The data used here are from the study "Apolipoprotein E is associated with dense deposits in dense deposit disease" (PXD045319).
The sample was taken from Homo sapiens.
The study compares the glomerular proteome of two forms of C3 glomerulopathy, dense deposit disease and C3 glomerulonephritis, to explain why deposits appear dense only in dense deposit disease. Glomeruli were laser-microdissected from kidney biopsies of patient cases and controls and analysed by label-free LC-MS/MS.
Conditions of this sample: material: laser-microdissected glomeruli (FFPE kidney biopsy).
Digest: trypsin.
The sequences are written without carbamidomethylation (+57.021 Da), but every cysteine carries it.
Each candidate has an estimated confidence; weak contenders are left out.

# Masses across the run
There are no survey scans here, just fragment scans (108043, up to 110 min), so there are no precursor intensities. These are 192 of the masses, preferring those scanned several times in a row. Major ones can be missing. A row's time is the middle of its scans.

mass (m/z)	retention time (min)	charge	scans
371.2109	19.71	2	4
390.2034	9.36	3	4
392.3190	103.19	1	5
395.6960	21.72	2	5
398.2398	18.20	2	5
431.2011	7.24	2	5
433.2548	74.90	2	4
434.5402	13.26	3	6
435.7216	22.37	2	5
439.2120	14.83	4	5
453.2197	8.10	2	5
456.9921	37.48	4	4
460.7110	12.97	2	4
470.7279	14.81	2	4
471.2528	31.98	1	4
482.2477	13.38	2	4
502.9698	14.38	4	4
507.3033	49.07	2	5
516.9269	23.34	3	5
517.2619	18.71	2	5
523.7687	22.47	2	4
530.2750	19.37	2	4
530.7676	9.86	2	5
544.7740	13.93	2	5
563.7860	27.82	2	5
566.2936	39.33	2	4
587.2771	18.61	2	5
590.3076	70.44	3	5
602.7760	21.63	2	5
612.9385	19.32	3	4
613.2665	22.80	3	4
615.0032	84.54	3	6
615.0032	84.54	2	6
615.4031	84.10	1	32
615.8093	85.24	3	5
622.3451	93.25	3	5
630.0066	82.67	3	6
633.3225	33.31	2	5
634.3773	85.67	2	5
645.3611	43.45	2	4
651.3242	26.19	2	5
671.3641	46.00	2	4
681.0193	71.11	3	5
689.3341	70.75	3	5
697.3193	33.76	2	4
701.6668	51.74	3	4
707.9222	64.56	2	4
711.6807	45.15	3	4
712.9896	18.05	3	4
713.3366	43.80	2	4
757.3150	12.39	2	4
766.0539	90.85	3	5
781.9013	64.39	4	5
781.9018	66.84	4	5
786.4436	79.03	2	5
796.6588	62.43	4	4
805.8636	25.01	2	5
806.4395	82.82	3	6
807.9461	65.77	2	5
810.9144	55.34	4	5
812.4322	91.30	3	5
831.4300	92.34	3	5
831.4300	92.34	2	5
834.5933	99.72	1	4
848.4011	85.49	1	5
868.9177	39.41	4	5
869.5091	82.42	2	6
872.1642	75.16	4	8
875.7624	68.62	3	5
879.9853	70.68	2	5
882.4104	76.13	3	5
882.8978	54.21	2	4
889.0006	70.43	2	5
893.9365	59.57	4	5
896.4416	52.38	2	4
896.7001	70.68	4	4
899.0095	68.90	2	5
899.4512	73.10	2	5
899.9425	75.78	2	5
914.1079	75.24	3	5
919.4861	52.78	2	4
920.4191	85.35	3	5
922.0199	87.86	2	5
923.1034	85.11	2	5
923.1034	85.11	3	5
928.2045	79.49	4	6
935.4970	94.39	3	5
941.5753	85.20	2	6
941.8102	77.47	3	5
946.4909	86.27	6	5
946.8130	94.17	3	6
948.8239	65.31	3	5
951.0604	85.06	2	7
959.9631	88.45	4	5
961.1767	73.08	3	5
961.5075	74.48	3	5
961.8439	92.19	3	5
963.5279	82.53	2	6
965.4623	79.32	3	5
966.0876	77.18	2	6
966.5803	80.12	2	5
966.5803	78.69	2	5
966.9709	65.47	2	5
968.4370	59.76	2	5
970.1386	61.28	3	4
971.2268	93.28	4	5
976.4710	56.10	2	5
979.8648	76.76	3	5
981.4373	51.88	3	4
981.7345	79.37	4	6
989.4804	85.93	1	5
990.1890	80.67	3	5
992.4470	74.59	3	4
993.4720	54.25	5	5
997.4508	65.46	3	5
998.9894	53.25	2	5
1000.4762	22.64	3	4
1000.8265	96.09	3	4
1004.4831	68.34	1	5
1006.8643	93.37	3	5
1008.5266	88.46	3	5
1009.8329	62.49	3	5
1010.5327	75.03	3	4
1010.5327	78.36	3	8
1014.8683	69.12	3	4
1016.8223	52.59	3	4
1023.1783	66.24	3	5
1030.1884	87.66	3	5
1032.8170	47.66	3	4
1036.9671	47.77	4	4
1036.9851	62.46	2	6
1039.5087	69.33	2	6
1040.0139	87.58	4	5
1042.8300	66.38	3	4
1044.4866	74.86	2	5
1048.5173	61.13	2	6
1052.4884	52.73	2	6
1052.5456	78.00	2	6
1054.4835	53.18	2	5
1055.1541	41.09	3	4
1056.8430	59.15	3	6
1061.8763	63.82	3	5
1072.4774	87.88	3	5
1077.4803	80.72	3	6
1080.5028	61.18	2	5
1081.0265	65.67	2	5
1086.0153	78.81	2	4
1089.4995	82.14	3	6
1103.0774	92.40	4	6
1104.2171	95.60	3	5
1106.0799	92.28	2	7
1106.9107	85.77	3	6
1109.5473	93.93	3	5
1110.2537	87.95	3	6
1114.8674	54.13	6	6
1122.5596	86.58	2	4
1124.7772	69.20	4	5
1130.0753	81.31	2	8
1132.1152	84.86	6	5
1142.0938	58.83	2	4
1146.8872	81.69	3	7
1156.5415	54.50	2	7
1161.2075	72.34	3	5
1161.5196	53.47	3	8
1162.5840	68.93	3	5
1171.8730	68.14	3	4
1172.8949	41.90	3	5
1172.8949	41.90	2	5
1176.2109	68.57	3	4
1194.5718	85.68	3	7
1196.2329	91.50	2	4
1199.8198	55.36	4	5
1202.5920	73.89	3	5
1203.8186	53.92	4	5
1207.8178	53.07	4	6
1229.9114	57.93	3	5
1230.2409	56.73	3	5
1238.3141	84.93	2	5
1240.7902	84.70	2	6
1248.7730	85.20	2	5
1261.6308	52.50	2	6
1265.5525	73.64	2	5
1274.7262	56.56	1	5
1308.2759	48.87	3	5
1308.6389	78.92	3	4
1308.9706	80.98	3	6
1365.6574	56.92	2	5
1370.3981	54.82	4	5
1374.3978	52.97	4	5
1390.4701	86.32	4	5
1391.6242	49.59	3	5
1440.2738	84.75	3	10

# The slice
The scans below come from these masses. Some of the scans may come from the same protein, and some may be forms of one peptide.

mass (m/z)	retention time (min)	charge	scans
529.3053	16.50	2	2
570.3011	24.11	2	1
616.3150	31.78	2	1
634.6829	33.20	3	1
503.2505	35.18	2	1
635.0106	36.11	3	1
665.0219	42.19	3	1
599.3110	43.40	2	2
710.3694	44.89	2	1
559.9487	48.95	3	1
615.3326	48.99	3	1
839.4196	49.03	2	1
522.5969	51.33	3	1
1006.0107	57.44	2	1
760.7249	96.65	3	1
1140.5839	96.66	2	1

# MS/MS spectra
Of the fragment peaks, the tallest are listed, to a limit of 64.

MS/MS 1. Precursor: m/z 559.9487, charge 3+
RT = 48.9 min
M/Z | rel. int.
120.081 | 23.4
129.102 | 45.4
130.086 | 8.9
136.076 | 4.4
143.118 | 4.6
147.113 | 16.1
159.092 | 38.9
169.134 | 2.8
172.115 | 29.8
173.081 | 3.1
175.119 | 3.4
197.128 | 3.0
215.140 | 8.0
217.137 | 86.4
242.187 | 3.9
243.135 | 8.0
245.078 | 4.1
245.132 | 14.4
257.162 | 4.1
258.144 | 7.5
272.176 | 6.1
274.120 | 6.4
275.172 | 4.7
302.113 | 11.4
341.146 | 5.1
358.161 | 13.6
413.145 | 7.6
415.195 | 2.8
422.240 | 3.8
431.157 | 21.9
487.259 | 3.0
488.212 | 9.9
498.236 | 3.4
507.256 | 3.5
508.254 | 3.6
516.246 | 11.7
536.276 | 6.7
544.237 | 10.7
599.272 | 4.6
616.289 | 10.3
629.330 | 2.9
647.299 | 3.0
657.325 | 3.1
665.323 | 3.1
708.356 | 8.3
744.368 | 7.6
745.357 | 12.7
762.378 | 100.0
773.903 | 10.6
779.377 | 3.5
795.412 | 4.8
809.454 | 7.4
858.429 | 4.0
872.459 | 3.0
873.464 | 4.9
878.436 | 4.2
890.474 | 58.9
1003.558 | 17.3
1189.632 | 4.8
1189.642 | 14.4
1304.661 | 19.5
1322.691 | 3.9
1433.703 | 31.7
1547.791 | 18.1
Proposed sequence: MLEDWIKPENFQK - almost certain, 99%
Ions assigned: y1 (147.113) | y2 (275.172) | y3 (422.240) | y4 (536.276) | y5 (665.323) | y6 (762.378) | y7 (890.474) | y8 (1003.558) | y9 (1189.632) | y10 (1304.661) | y11 (1433.703) | y12^2 (773.903) | b2 (245.132) | b8^2 (507.256) | y1-H2O (129.102) | y1-NH3 (130.086) | y2-H2O (257.162) | y2-NH3 (258.144) | y6-H2O (744.368) | y6-NH3 (745.357) | y7-H2O (872.459) | y11-H2O^2 (708.356) | a2 (217.137) | int(LE-CO) (215.140) | int(IK) (242.187) | int(LE) (243.135) | int(ED) (245.078) | int(DW-CO) (274.120) | int(DW) (302.113) | int(PEN) (341.146) | int(LED) (358.161) | int(EDW-H2O) (413.145) | int(DWI) (415.195) | int(EDW) (431.157) | int(PENF) (488.212) | int(LEDW) (544.237) | imm. F (120.081) | imm. W (159.092)

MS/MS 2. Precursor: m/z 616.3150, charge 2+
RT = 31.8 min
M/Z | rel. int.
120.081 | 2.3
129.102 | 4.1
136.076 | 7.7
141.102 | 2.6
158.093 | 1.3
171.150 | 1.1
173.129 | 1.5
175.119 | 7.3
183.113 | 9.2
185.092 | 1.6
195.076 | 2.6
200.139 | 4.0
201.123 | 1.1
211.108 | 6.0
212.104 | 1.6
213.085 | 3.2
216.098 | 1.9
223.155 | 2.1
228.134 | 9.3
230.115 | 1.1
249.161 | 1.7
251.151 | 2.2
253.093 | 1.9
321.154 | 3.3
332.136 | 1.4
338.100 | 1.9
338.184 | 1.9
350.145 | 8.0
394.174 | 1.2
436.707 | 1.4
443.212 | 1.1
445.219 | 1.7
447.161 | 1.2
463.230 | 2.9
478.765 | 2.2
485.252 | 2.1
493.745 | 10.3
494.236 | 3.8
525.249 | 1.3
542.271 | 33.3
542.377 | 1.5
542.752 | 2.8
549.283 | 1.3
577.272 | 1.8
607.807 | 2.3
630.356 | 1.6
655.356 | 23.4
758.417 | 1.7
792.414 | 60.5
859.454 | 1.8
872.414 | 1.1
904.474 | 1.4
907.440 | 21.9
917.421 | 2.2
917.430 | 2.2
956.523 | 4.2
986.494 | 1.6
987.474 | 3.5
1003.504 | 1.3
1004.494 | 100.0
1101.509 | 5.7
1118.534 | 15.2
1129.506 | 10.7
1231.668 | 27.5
Proposed sequence: INPDHIGFYR - almost certain, 99%
Ions assigned: y1 (175.119) | y2 (338.184) | y3 (485.252) | y4 (542.271) | y5 (655.356) | y6 (792.414) | y7 (907.440) | y8 (1004.494) | y9 (1118.534) | b2 (228.134) | b5 (577.272) | y1-NH3 (158.093) | y2-NH3 (321.154) | y4-NH3 (525.249) | y7-H2O^2 (445.219) | y8-NH3 (987.474) | y8-H2O^2 (493.745) | y8-NH3^2 (494.236) | y9-NH3 (1101.509) | b2-NH3 (211.108) | a2 (200.139) | precursor-NH3^2 (607.807) | int(PD-CO) (185.092) | int(NP) (212.104) | int(PD) (213.085) | int(HI-CO) (223.155) | int(HI) (251.151) | int(DH) (253.093) | int(PDH) (350.145) | int(PDHI) (463.230) | imm. F (120.081) | imm. Y (136.076)

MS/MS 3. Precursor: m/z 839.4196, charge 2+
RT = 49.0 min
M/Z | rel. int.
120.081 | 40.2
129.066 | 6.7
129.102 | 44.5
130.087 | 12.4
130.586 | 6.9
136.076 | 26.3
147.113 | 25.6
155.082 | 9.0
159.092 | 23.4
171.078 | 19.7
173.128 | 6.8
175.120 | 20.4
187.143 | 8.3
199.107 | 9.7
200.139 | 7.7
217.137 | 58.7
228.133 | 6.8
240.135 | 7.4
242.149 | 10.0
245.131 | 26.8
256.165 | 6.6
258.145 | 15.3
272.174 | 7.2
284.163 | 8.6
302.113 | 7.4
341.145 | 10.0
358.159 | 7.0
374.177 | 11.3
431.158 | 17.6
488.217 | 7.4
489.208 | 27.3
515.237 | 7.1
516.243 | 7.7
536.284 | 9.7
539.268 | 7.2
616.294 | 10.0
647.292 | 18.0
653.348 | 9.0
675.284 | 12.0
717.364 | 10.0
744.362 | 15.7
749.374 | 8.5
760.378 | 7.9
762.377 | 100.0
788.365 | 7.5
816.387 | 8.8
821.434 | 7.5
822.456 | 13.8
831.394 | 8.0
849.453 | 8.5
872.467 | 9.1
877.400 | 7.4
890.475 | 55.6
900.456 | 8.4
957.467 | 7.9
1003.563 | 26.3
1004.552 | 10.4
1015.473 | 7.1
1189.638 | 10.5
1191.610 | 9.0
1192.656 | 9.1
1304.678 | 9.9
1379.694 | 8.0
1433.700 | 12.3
Same neutral mass as scan 1, in a different charge state and at about the same time. The peaks in common include that scan's y1, y4, y6, y7, y8, y9, y10 and y11.
Proposed sequence: MLEDWIKPENFQK - almost certain, 99%
Ions assigned: y1 (147.113) | y4 (536.284) | y6 (762.377) | y7 (890.475) | y8 (1003.563) | y9 (1189.638) | y10 (1304.678) | y11 (1433.700) | y11^2 (717.364) | b2 (245.131) | b3 (374.177) | b4 (489.208) | b5 (675.284) | b6 (788.365) | y1-H2O (129.102) | y1-NH3 (130.087) | y2-NH3 (258.145) | y6-H2O (744.362) | y7-H2O (872.467) | a2 (217.137) | a5 (647.292) | int(DW) (302.113) | int(PEN) (341.145) | int(EDW) (431.158) | int(PENF) (488.217) | imm. F (120.081) | imm. W (159.092)

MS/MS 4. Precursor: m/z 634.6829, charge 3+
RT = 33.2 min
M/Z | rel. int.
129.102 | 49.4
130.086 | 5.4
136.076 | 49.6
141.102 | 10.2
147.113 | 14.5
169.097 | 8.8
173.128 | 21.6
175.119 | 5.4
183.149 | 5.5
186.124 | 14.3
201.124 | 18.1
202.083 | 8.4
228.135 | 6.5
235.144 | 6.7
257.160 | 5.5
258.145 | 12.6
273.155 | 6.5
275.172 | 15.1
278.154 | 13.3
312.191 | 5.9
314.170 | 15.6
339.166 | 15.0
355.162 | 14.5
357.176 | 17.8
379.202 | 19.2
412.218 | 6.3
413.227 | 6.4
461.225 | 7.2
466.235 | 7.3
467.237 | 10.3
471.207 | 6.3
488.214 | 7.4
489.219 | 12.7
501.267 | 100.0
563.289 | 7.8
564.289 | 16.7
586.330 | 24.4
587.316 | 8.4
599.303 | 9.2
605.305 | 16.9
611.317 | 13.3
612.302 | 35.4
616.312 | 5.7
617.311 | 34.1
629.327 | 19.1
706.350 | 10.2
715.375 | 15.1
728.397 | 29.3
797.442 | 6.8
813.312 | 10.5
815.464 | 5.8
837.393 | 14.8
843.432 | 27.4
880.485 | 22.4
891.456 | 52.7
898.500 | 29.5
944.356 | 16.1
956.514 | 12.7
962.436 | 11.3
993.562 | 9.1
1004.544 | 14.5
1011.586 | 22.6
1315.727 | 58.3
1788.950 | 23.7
Proposed sequence: ISNSGKPLTIYVQPEQK - almost certain, 99%
Ions assigned: y1 (147.113) | y2 (275.172) | y4 (501.267) | y5 (629.327) | y6 (728.397) | y7 (891.456) | y8 (1004.544) | y11 (1315.727) | y16 (1788.950) | b2 (201.124) | b6 (587.316) | b9 (898.500) | b10 (1011.586) | y1-H2O (129.102) | y1-NH3 (130.086) | y2-H2O (257.160) | y2-NH3 (258.145) | y5-H2O (611.317) | y5-NH3 (612.302) | b9-H2O (880.485) | a2 (173.128) | int(GK) (186.124) | int(SN) (202.083) | int(VQ) (228.135) | int(SGK) (273.155) | int(PLT) (312.191) | int(QPE) (355.162) | imm. Y (136.076)

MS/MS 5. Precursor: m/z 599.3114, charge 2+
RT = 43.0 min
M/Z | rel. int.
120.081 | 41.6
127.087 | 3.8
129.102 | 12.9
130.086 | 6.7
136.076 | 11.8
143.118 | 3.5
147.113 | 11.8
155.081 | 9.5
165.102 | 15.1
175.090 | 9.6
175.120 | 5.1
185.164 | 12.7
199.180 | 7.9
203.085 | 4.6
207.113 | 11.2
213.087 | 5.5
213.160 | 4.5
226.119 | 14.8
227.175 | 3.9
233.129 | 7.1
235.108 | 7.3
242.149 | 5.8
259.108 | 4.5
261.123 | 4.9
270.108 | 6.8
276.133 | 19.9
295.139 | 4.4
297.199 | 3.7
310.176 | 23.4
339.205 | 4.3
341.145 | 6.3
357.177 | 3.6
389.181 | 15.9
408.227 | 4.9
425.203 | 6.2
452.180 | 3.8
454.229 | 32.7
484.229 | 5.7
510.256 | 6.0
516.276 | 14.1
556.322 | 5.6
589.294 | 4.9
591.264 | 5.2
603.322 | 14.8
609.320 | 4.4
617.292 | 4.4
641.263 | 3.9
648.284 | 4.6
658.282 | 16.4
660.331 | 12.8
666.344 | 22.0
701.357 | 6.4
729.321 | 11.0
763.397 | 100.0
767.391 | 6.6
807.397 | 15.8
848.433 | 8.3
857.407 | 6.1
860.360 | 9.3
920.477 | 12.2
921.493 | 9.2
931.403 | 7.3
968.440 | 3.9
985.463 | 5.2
Proposed sequence: LVQAFQ[+0.9840]FTDK - more likely than not, 65%
Ions assigned: y1 (147.113) | y4 (510.256) | y7 (857.407) | y8 (985.463) | b2 (213.160) | y1-H2O (129.102) | y1-NH3 (130.086) | y8-NH3 (968.440) | y8-H2O^2 (484.229) | a2 (185.164) | imm. F (120.081)

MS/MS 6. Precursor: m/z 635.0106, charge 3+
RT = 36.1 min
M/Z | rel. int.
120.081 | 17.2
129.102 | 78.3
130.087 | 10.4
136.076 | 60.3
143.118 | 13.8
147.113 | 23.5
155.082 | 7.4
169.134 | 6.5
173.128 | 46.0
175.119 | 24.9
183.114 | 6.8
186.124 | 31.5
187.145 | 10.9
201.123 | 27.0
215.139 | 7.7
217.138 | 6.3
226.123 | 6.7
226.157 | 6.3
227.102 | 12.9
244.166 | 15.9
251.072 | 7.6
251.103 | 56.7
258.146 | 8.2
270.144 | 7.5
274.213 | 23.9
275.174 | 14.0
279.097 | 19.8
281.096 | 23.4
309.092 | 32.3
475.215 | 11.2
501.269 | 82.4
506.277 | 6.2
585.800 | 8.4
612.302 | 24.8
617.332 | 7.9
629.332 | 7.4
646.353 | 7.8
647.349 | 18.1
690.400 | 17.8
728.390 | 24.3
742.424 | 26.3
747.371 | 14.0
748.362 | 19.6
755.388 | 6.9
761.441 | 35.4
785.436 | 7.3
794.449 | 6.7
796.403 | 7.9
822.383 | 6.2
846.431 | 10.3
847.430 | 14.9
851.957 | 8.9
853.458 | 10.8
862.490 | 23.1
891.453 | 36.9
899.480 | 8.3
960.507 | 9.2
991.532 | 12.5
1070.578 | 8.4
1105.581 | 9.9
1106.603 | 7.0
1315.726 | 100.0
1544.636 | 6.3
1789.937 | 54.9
Compared with scan 4, this peptide measures about 0.98 Da heavier. The peaks in common include that scan's b2, y1, y2, y4, y5, y6, y7 and y11. Shifted by that mass: that scan's b9 to 899.480, y16 to 1789.937.
Proposed sequence: ISN[+0.9840]SGKPLTIYVQPEQK - almost certain, 98%
Ions assigned: y1 (147.113) | y2 (275.174) | y4 (501.269) | y5 (629.332) | y6 (728.390) | y7 (891.453) | y9 (1105.581) | y11 (1315.726) | y14^2 (794.449) | y15^2 (851.957) | y16 (1789.937) | b2 (201.123) | b9 (899.480) | y1-H2O (129.102) | y1-NH3 (130.087) | y2-NH3 (258.146) | y5-NH3 (612.302) | y13-NH3^2 (742.424) | y14-H2O^2 (785.436) | b2-H2O (183.114) | a2 (173.128) | int(GK) (186.124) | int(LT-CO) (187.145) | int(LT) (215.139) | int(KP) (226.157) | int(PE) (227.102) | imm. Y (136.076)

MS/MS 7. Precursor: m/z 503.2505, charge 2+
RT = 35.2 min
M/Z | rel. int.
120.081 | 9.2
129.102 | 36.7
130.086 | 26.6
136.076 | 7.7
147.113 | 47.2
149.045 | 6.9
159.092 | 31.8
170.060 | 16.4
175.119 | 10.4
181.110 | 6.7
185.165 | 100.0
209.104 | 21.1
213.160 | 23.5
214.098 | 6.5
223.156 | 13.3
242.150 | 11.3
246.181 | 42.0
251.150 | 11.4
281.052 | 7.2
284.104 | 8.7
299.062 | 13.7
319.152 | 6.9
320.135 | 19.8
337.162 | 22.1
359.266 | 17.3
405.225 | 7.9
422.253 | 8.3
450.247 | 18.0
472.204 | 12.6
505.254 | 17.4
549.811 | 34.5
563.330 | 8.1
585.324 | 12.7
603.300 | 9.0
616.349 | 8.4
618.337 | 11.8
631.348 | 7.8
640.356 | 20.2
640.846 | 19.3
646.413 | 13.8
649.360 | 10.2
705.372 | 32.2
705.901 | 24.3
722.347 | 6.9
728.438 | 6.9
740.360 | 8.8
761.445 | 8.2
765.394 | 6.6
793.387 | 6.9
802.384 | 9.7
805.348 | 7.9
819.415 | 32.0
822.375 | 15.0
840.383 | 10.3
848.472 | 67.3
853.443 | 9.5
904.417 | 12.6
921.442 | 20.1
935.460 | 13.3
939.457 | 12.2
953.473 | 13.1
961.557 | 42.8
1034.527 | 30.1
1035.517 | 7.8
Proposed sequence: WNSLCLGR - highly likely, 90%
Ions assigned: y1 (175.119) | y4 (505.254) | y5 (618.337) | y6 (705.372) | y7 (819.415) | y7-NH3 (802.384) | b2-NH3 (284.104) | imm. W (159.092)
Further peaks fit a co-eluting peptide: VLQAHISDTSVIVK [z=3] - y1 (147.113) | b2 (213.160) | y2 (246.181) | y3 (359.266) | y6 (646.413) | y7 (761.445) | y8 (848.472) | y9 (961.557)

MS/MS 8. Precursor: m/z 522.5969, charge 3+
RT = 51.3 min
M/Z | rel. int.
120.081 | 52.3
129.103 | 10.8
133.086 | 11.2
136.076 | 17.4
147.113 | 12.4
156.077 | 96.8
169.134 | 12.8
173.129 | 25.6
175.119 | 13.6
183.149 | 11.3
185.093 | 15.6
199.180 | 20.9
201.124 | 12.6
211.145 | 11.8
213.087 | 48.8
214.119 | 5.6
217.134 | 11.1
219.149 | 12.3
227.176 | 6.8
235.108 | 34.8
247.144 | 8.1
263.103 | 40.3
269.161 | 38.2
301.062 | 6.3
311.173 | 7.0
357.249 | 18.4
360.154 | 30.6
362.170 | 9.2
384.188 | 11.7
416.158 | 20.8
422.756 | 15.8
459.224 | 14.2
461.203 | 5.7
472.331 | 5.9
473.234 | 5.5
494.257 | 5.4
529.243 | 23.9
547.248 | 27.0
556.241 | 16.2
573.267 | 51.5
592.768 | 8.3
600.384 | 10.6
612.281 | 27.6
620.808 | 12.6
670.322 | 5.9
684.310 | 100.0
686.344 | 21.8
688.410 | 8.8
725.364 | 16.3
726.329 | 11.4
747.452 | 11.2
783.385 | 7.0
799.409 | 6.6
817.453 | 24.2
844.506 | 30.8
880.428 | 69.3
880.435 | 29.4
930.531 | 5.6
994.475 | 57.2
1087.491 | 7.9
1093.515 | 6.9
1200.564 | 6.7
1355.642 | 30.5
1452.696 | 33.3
Proposed sequence: LPDFVNPVHYDLH - almost certain, 99%
Ions assigned: y1 (156.077) | y2 (269.161) | y3 (384.188) | y4 (547.248) | y5 (684.310) | y6 (783.385) | y7 (880.428) | y8 (994.475) | y10^2 (620.808) | y11 (1355.642) | y12 (1452.696) | b2 (211.145) | b4 (473.234) | b6 (686.344) | y4-H2O (529.243) | a2 (183.149) | int(PD-CO) (185.093) | int(PD) (213.087) | int(VN) (214.119) | int(FV-CO) (219.149) | int(DF-CO) (235.108) | int(FV) (247.144) | int(DF) (263.103) | int(VNP) (311.173) | int(PDF) (360.154) | int(DFV) (362.170) | int(HYD) (416.158) | int(PDFV) (459.224) | int(PDFVN) (573.267) | int(PVHYD) (612.281) | int(PDFVNP) (670.322) | int(PVHYDL) (725.364) | imm. F (120.081) | imm. Y (136.076)

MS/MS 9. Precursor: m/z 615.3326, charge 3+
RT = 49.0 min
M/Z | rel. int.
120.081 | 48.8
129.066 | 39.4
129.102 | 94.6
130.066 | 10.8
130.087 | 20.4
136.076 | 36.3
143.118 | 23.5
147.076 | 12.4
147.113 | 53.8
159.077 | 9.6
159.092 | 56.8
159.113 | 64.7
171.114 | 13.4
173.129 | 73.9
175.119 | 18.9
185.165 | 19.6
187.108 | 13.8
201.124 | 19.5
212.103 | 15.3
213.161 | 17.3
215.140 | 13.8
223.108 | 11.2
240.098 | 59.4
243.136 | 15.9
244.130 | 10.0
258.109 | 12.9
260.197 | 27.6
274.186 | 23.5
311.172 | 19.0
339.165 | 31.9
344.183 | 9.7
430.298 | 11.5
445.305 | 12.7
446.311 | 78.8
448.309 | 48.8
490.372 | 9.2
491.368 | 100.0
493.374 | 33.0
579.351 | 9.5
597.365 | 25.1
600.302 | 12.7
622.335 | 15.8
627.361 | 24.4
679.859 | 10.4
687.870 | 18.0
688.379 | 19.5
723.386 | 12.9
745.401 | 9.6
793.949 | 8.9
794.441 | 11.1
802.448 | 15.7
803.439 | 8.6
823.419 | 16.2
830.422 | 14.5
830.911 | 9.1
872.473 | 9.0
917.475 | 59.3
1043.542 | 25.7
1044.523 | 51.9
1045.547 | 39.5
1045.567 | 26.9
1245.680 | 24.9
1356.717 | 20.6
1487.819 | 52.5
Proposed sequence: EQVLETVKN[+0.9840]NIEWLK - highly likely, 90%; alternatively EQVLETVKNN[+0.9840]IEWLK - less likely, 10%
Same sequence; the site is what is uncertain.
Ions assigned under the best match: y1 (147.113) | y2 (260.197) | y6 (802.448) | y7 (917.475) | y8 (1045.567) | y10 (1245.680) | y11^2 (687.870) | y12 (1487.819) | y13^2 (793.949) | b2 (258.109) | y1-H2O (129.102) | y1-NH3 (130.087) | y11-H2O (1356.717) | b2-H2O (240.098) | b3-H2O (339.165) | int(LET) (344.183) | imm. W (159.092)

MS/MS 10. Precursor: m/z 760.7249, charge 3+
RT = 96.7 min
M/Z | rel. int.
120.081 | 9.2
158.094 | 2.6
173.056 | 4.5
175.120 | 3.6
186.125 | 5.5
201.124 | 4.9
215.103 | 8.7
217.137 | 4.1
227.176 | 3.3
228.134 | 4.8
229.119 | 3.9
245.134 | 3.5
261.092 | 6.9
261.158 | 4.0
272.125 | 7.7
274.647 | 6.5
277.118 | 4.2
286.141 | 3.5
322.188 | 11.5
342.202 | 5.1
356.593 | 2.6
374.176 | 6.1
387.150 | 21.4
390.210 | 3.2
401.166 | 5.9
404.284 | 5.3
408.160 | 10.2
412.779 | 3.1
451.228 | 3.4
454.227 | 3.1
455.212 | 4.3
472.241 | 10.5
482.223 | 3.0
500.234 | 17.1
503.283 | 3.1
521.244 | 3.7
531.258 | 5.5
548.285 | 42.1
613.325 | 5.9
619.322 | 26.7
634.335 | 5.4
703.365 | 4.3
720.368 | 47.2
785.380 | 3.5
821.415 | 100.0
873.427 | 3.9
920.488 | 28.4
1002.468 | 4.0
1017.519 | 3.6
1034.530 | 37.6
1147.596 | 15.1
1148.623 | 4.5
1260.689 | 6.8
Proposed sequence: GDVDILMEFLLNVTTAPEFR - almost certain, 99%
Ions assigned: y1 (175.120) | y2 (322.188) | y3 (451.228) | y4 (548.285) | y4^2 (274.647) | y5 (619.322) | y6 (720.368) | y7 (821.415) | y8 (920.488) | y9 (1034.530) | y10 (1147.596) | y11 (1260.689) | b2 (173.056) | b3 (272.125) | b4 (387.150) | b5 (500.234) | b6 (613.325) | y1-NH3 (158.094) | y4-NH3 (531.258) | y9-NH3 (1017.519) | b5-H2O (482.223) | b9-H2O (1002.468) | a5 (472.241) | int(VT) (201.124) | int(DV) (215.103) | int(LM-CO) (217.137) | int(IL) (227.176) | int(LN) (228.134) | int(DI) (229.119) | int(LM) (245.134) | int(ME) (261.092) | int(EF) (277.118) | int(DIL) (342.202) | int(LME) (374.176) | int(MEF) (408.160) | int(LMEF) (521.244) | imm. F (120.081)

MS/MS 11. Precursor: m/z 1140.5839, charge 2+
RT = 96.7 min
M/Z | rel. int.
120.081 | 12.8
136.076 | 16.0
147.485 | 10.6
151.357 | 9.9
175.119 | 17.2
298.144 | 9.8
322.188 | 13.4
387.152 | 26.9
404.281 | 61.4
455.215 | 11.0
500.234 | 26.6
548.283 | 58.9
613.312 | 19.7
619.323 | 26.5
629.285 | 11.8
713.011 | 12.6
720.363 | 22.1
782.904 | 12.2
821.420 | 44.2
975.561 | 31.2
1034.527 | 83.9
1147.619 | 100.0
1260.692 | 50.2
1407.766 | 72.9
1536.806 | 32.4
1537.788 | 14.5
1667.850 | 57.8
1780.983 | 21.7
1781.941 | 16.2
The same neutral mass as scan 10, at another charge and at about the same time. Shared peaks include scan 10's y2, y4, y5, y6, y7, y9, y10 and y11.
Proposed sequence: GDVDILMEFLLNVTTAPEFR - almost certain, 99%
Ions assigned: y1 (175.119) | y2 (322.188) | y4 (548.283) | y5 (619.323) | y6 (720.363) | y7 (821.420) | y9 (1034.527) | y10 (1147.619) | y11 (1260.692) | y12 (1407.766) | y13 (1536.806) | y14 (1667.850) | b4 (387.152) | b5 (500.234) | b6 (613.312) | imm. F (120.081)

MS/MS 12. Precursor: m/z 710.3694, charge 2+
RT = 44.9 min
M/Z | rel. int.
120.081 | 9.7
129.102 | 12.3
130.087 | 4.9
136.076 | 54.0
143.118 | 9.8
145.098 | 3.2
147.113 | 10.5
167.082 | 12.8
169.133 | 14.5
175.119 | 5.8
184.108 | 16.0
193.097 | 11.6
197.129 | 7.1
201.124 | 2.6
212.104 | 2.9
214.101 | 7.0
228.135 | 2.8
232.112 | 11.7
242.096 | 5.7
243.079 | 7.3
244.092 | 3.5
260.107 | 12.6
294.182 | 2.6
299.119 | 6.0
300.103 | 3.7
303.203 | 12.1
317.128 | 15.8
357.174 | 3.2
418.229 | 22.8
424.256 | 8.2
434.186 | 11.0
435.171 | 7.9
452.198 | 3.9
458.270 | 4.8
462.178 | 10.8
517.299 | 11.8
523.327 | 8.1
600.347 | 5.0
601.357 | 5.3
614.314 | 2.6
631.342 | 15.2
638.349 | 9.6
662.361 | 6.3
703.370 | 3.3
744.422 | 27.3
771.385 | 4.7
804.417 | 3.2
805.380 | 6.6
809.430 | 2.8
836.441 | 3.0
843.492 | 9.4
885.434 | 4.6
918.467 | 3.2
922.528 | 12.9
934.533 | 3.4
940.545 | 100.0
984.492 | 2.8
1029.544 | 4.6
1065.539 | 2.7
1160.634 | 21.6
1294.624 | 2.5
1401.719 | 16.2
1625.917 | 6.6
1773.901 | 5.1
Proposed sequence: QMGYPVLNVN[+0.9840]GVK - almost certain, 99%
Ions assigned: y1 (147.113) | y3 (303.203) | y4 (418.229) | y5 (517.299) | y6 (631.342) | y7 (744.422) | y8 (843.492) | y9 (940.545) | y11 (1160.634) | b2 (260.107) | b3 (317.128) | y1-H2O (129.102) | y1-NH3 (130.087) | y6-NH3 (614.314) | b2-H2O (242.096) | b2-NH3 (243.079) | b3-H2O (299.119) | b3-NH3 (300.103) | b4-H2O (462.178) | b7-H2O (771.385) | b8-H2O (885.434) | b9-H2O (984.492) | a2 (232.112) | int(PV-CO) (169.133) | int(PV) (197.129) | int(LN) (228.135) | int(PVLN) (424.256) | int(PVLNV) (523.327) | int(PVLNVN[+0.9840]) (638.349) | imm. Y (136.076)

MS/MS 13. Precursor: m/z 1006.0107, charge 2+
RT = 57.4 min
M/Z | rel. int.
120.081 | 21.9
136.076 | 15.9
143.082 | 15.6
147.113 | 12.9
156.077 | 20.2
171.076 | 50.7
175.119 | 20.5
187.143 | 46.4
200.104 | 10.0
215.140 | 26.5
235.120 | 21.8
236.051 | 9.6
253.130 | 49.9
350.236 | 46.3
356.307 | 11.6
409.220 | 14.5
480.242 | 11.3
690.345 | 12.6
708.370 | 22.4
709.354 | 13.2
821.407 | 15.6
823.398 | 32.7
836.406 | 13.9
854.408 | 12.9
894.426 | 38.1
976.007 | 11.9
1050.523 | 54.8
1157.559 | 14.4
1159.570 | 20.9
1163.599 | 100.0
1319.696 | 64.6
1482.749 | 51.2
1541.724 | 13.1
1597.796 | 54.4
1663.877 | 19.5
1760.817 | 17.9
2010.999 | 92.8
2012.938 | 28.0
Proposed sequence: TIAQDYGVLK[+27.9949]ADEGISFR - highly likely, 90%
Ions assigned: y1 (175.119) | y3 (409.220) | y6 (708.370) | y7 (823.398) | y8 (894.426) | y9 (1050.523) | y10 (1163.599) | y12 (1319.696) | y13 (1482.749) | y14 (1597.796) | b2 (215.140) | b16-H2O^2 (836.406) | a2 (187.143) | int(AQ) (200.104) | imm. F (120.081) | imm. Y (136.076)

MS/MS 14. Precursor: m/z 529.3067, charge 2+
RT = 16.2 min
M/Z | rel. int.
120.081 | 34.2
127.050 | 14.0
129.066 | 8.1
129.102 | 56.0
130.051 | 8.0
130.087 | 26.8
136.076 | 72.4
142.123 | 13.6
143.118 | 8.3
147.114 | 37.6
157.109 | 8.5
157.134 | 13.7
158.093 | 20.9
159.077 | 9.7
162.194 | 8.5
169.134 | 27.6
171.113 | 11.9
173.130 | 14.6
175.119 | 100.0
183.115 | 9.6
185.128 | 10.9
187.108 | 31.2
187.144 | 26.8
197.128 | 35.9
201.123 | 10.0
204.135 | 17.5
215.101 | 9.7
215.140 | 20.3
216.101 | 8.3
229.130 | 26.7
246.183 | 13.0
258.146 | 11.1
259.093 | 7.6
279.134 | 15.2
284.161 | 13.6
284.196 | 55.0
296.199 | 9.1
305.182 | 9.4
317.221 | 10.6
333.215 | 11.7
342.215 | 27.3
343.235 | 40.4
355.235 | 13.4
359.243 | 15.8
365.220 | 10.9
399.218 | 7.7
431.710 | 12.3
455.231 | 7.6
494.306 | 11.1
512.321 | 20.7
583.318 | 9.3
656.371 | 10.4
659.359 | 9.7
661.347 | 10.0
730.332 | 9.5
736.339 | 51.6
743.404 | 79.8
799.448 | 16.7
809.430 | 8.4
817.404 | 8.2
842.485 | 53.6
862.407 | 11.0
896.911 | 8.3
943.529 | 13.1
Proposed sequence: LTVSQGQPVK via the M+1 peak - almost certain, 99%
Ions assigned: y1 (147.114) | y2 (246.183) | y3 (343.235) | y6 (656.371) | y7 (743.404) | y8 (842.485) | y9 (943.529) | b2 (215.140) | y1-H2O (129.102) | y1-NH3 (130.087) | b2-H2O (197.128) | b3-H2O (296.199) | a2 (187.144)

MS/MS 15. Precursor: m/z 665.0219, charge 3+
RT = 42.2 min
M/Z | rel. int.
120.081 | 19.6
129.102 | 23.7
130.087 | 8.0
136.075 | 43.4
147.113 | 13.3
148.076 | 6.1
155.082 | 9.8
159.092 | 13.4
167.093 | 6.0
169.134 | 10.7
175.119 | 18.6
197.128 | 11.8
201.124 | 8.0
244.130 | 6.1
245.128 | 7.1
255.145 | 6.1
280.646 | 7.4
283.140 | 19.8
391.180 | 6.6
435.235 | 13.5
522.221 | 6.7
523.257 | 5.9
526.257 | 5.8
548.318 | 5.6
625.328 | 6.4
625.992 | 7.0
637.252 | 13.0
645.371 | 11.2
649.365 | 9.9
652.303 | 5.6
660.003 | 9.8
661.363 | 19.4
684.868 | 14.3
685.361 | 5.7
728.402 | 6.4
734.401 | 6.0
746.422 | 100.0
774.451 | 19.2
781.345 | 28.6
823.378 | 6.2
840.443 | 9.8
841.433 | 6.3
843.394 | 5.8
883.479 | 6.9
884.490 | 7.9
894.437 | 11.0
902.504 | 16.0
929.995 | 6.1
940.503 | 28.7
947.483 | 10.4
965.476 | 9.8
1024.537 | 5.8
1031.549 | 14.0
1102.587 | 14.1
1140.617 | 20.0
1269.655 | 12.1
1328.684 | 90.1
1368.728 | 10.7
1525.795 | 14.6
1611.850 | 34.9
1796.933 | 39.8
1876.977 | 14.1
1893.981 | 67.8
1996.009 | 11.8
Proposed sequence: VPGQSGVVESIGHPTLPYR - almost certain, 99%
Ions assigned: y1 (175.119) | y3 (435.235) | y4 (548.318) | y5 (649.365) | y6 (746.422) | y7 (883.479) | y8 (940.503) | y10 (1140.617) | y11 (1269.655) | y12 (1368.728) | y12^2 (684.868) | y13^2 (734.401) | y15 (1611.850) | y17 (1796.933) | y18 (1893.981) | y18^2 (947.483) | b2 (197.128) | b6 (526.257) | b7 (625.328) | y6-H2O (728.402) | y18-NH3 (1876.977) | a2 (169.134) | int(PG) (155.082) | int(SI) (201.124) | int(SGV) (244.130) | int(PGQ) (283.140) | imm. Y (136.075)

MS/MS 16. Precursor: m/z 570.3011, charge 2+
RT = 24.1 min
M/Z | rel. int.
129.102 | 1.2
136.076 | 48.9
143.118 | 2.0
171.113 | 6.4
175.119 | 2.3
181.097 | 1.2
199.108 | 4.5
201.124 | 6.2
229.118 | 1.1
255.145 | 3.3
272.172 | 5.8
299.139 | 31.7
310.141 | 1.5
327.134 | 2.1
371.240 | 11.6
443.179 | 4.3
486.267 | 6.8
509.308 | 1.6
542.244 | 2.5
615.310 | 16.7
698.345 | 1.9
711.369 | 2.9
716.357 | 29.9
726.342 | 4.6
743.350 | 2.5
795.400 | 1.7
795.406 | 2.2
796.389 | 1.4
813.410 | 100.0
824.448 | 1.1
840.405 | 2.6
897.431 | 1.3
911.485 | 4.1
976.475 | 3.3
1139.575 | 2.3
Proposed sequence: DISLSDYK[+14.0157]GK - less likely, 30%; alternatively DISLSDYKGK[+14.0157] - less likely, 5%
Same sequence; the site is what is uncertain.
Ions assigned under the best match: y4 (509.308) | y6 (711.369) | y7 (824.448) | y8 (911.485) | b2 (229.118) | y1-H2O (129.102) | b9-NH3 (976.475) | a2 (201.124) | imm. Y (136.076)

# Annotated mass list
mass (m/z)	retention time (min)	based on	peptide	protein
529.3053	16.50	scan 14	LTVSQGQPVK via the M+1 peak	TYRO3
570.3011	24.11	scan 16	DISLSDYK[+14.0157]GK (only a guess)	PRDX1, if the peptide is right
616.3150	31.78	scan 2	INPDHIGFYR	ENPEP
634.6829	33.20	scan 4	ISNSGKPLTIYVQPEQK	ENPEP
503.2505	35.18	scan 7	WNSLCLGR	SLCO2A1
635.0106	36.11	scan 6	ISN[+0.9840]SGKPLTIYVQPEQK	ENPEP
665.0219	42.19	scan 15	VPGQSGVVESIGHPTLPYR	CUBN
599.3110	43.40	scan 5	LVQAFQ[+0.9840]FTDK (uncertain)	PRDX1, if the peptide is right
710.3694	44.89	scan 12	QMGYPVLNVN[+0.9840]GVK	ENPEP
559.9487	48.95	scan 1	MLEDWIKPENFQK	ENPEP
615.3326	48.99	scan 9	EQVLETVKN[+0.9840]NIEWLK (site uncertain)	ENPEP
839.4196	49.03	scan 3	MLEDWIKPENFQK	ENPEP
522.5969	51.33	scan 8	LPDFVNPVHYDLH	ENPEP
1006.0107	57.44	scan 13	TIAQDYGVLK[+27.9949]ADEGISFR	PRDX1
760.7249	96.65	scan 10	GDVDILMEFLLNVTTAPEFR	UQCRC2
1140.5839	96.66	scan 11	GDVDILMEFLLNVTTAPEFR	UQCRC2

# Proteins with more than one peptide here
- Scans 1, 2, 3, 4, 6, 8, 9 and 12: 6 peptides of Glutamyl aminopeptidase (ENPEP, Q07075). These scans cover residues 93-105, 300-316, 488-500, 541-553, 619-628 and 926-940 of its 957 residues.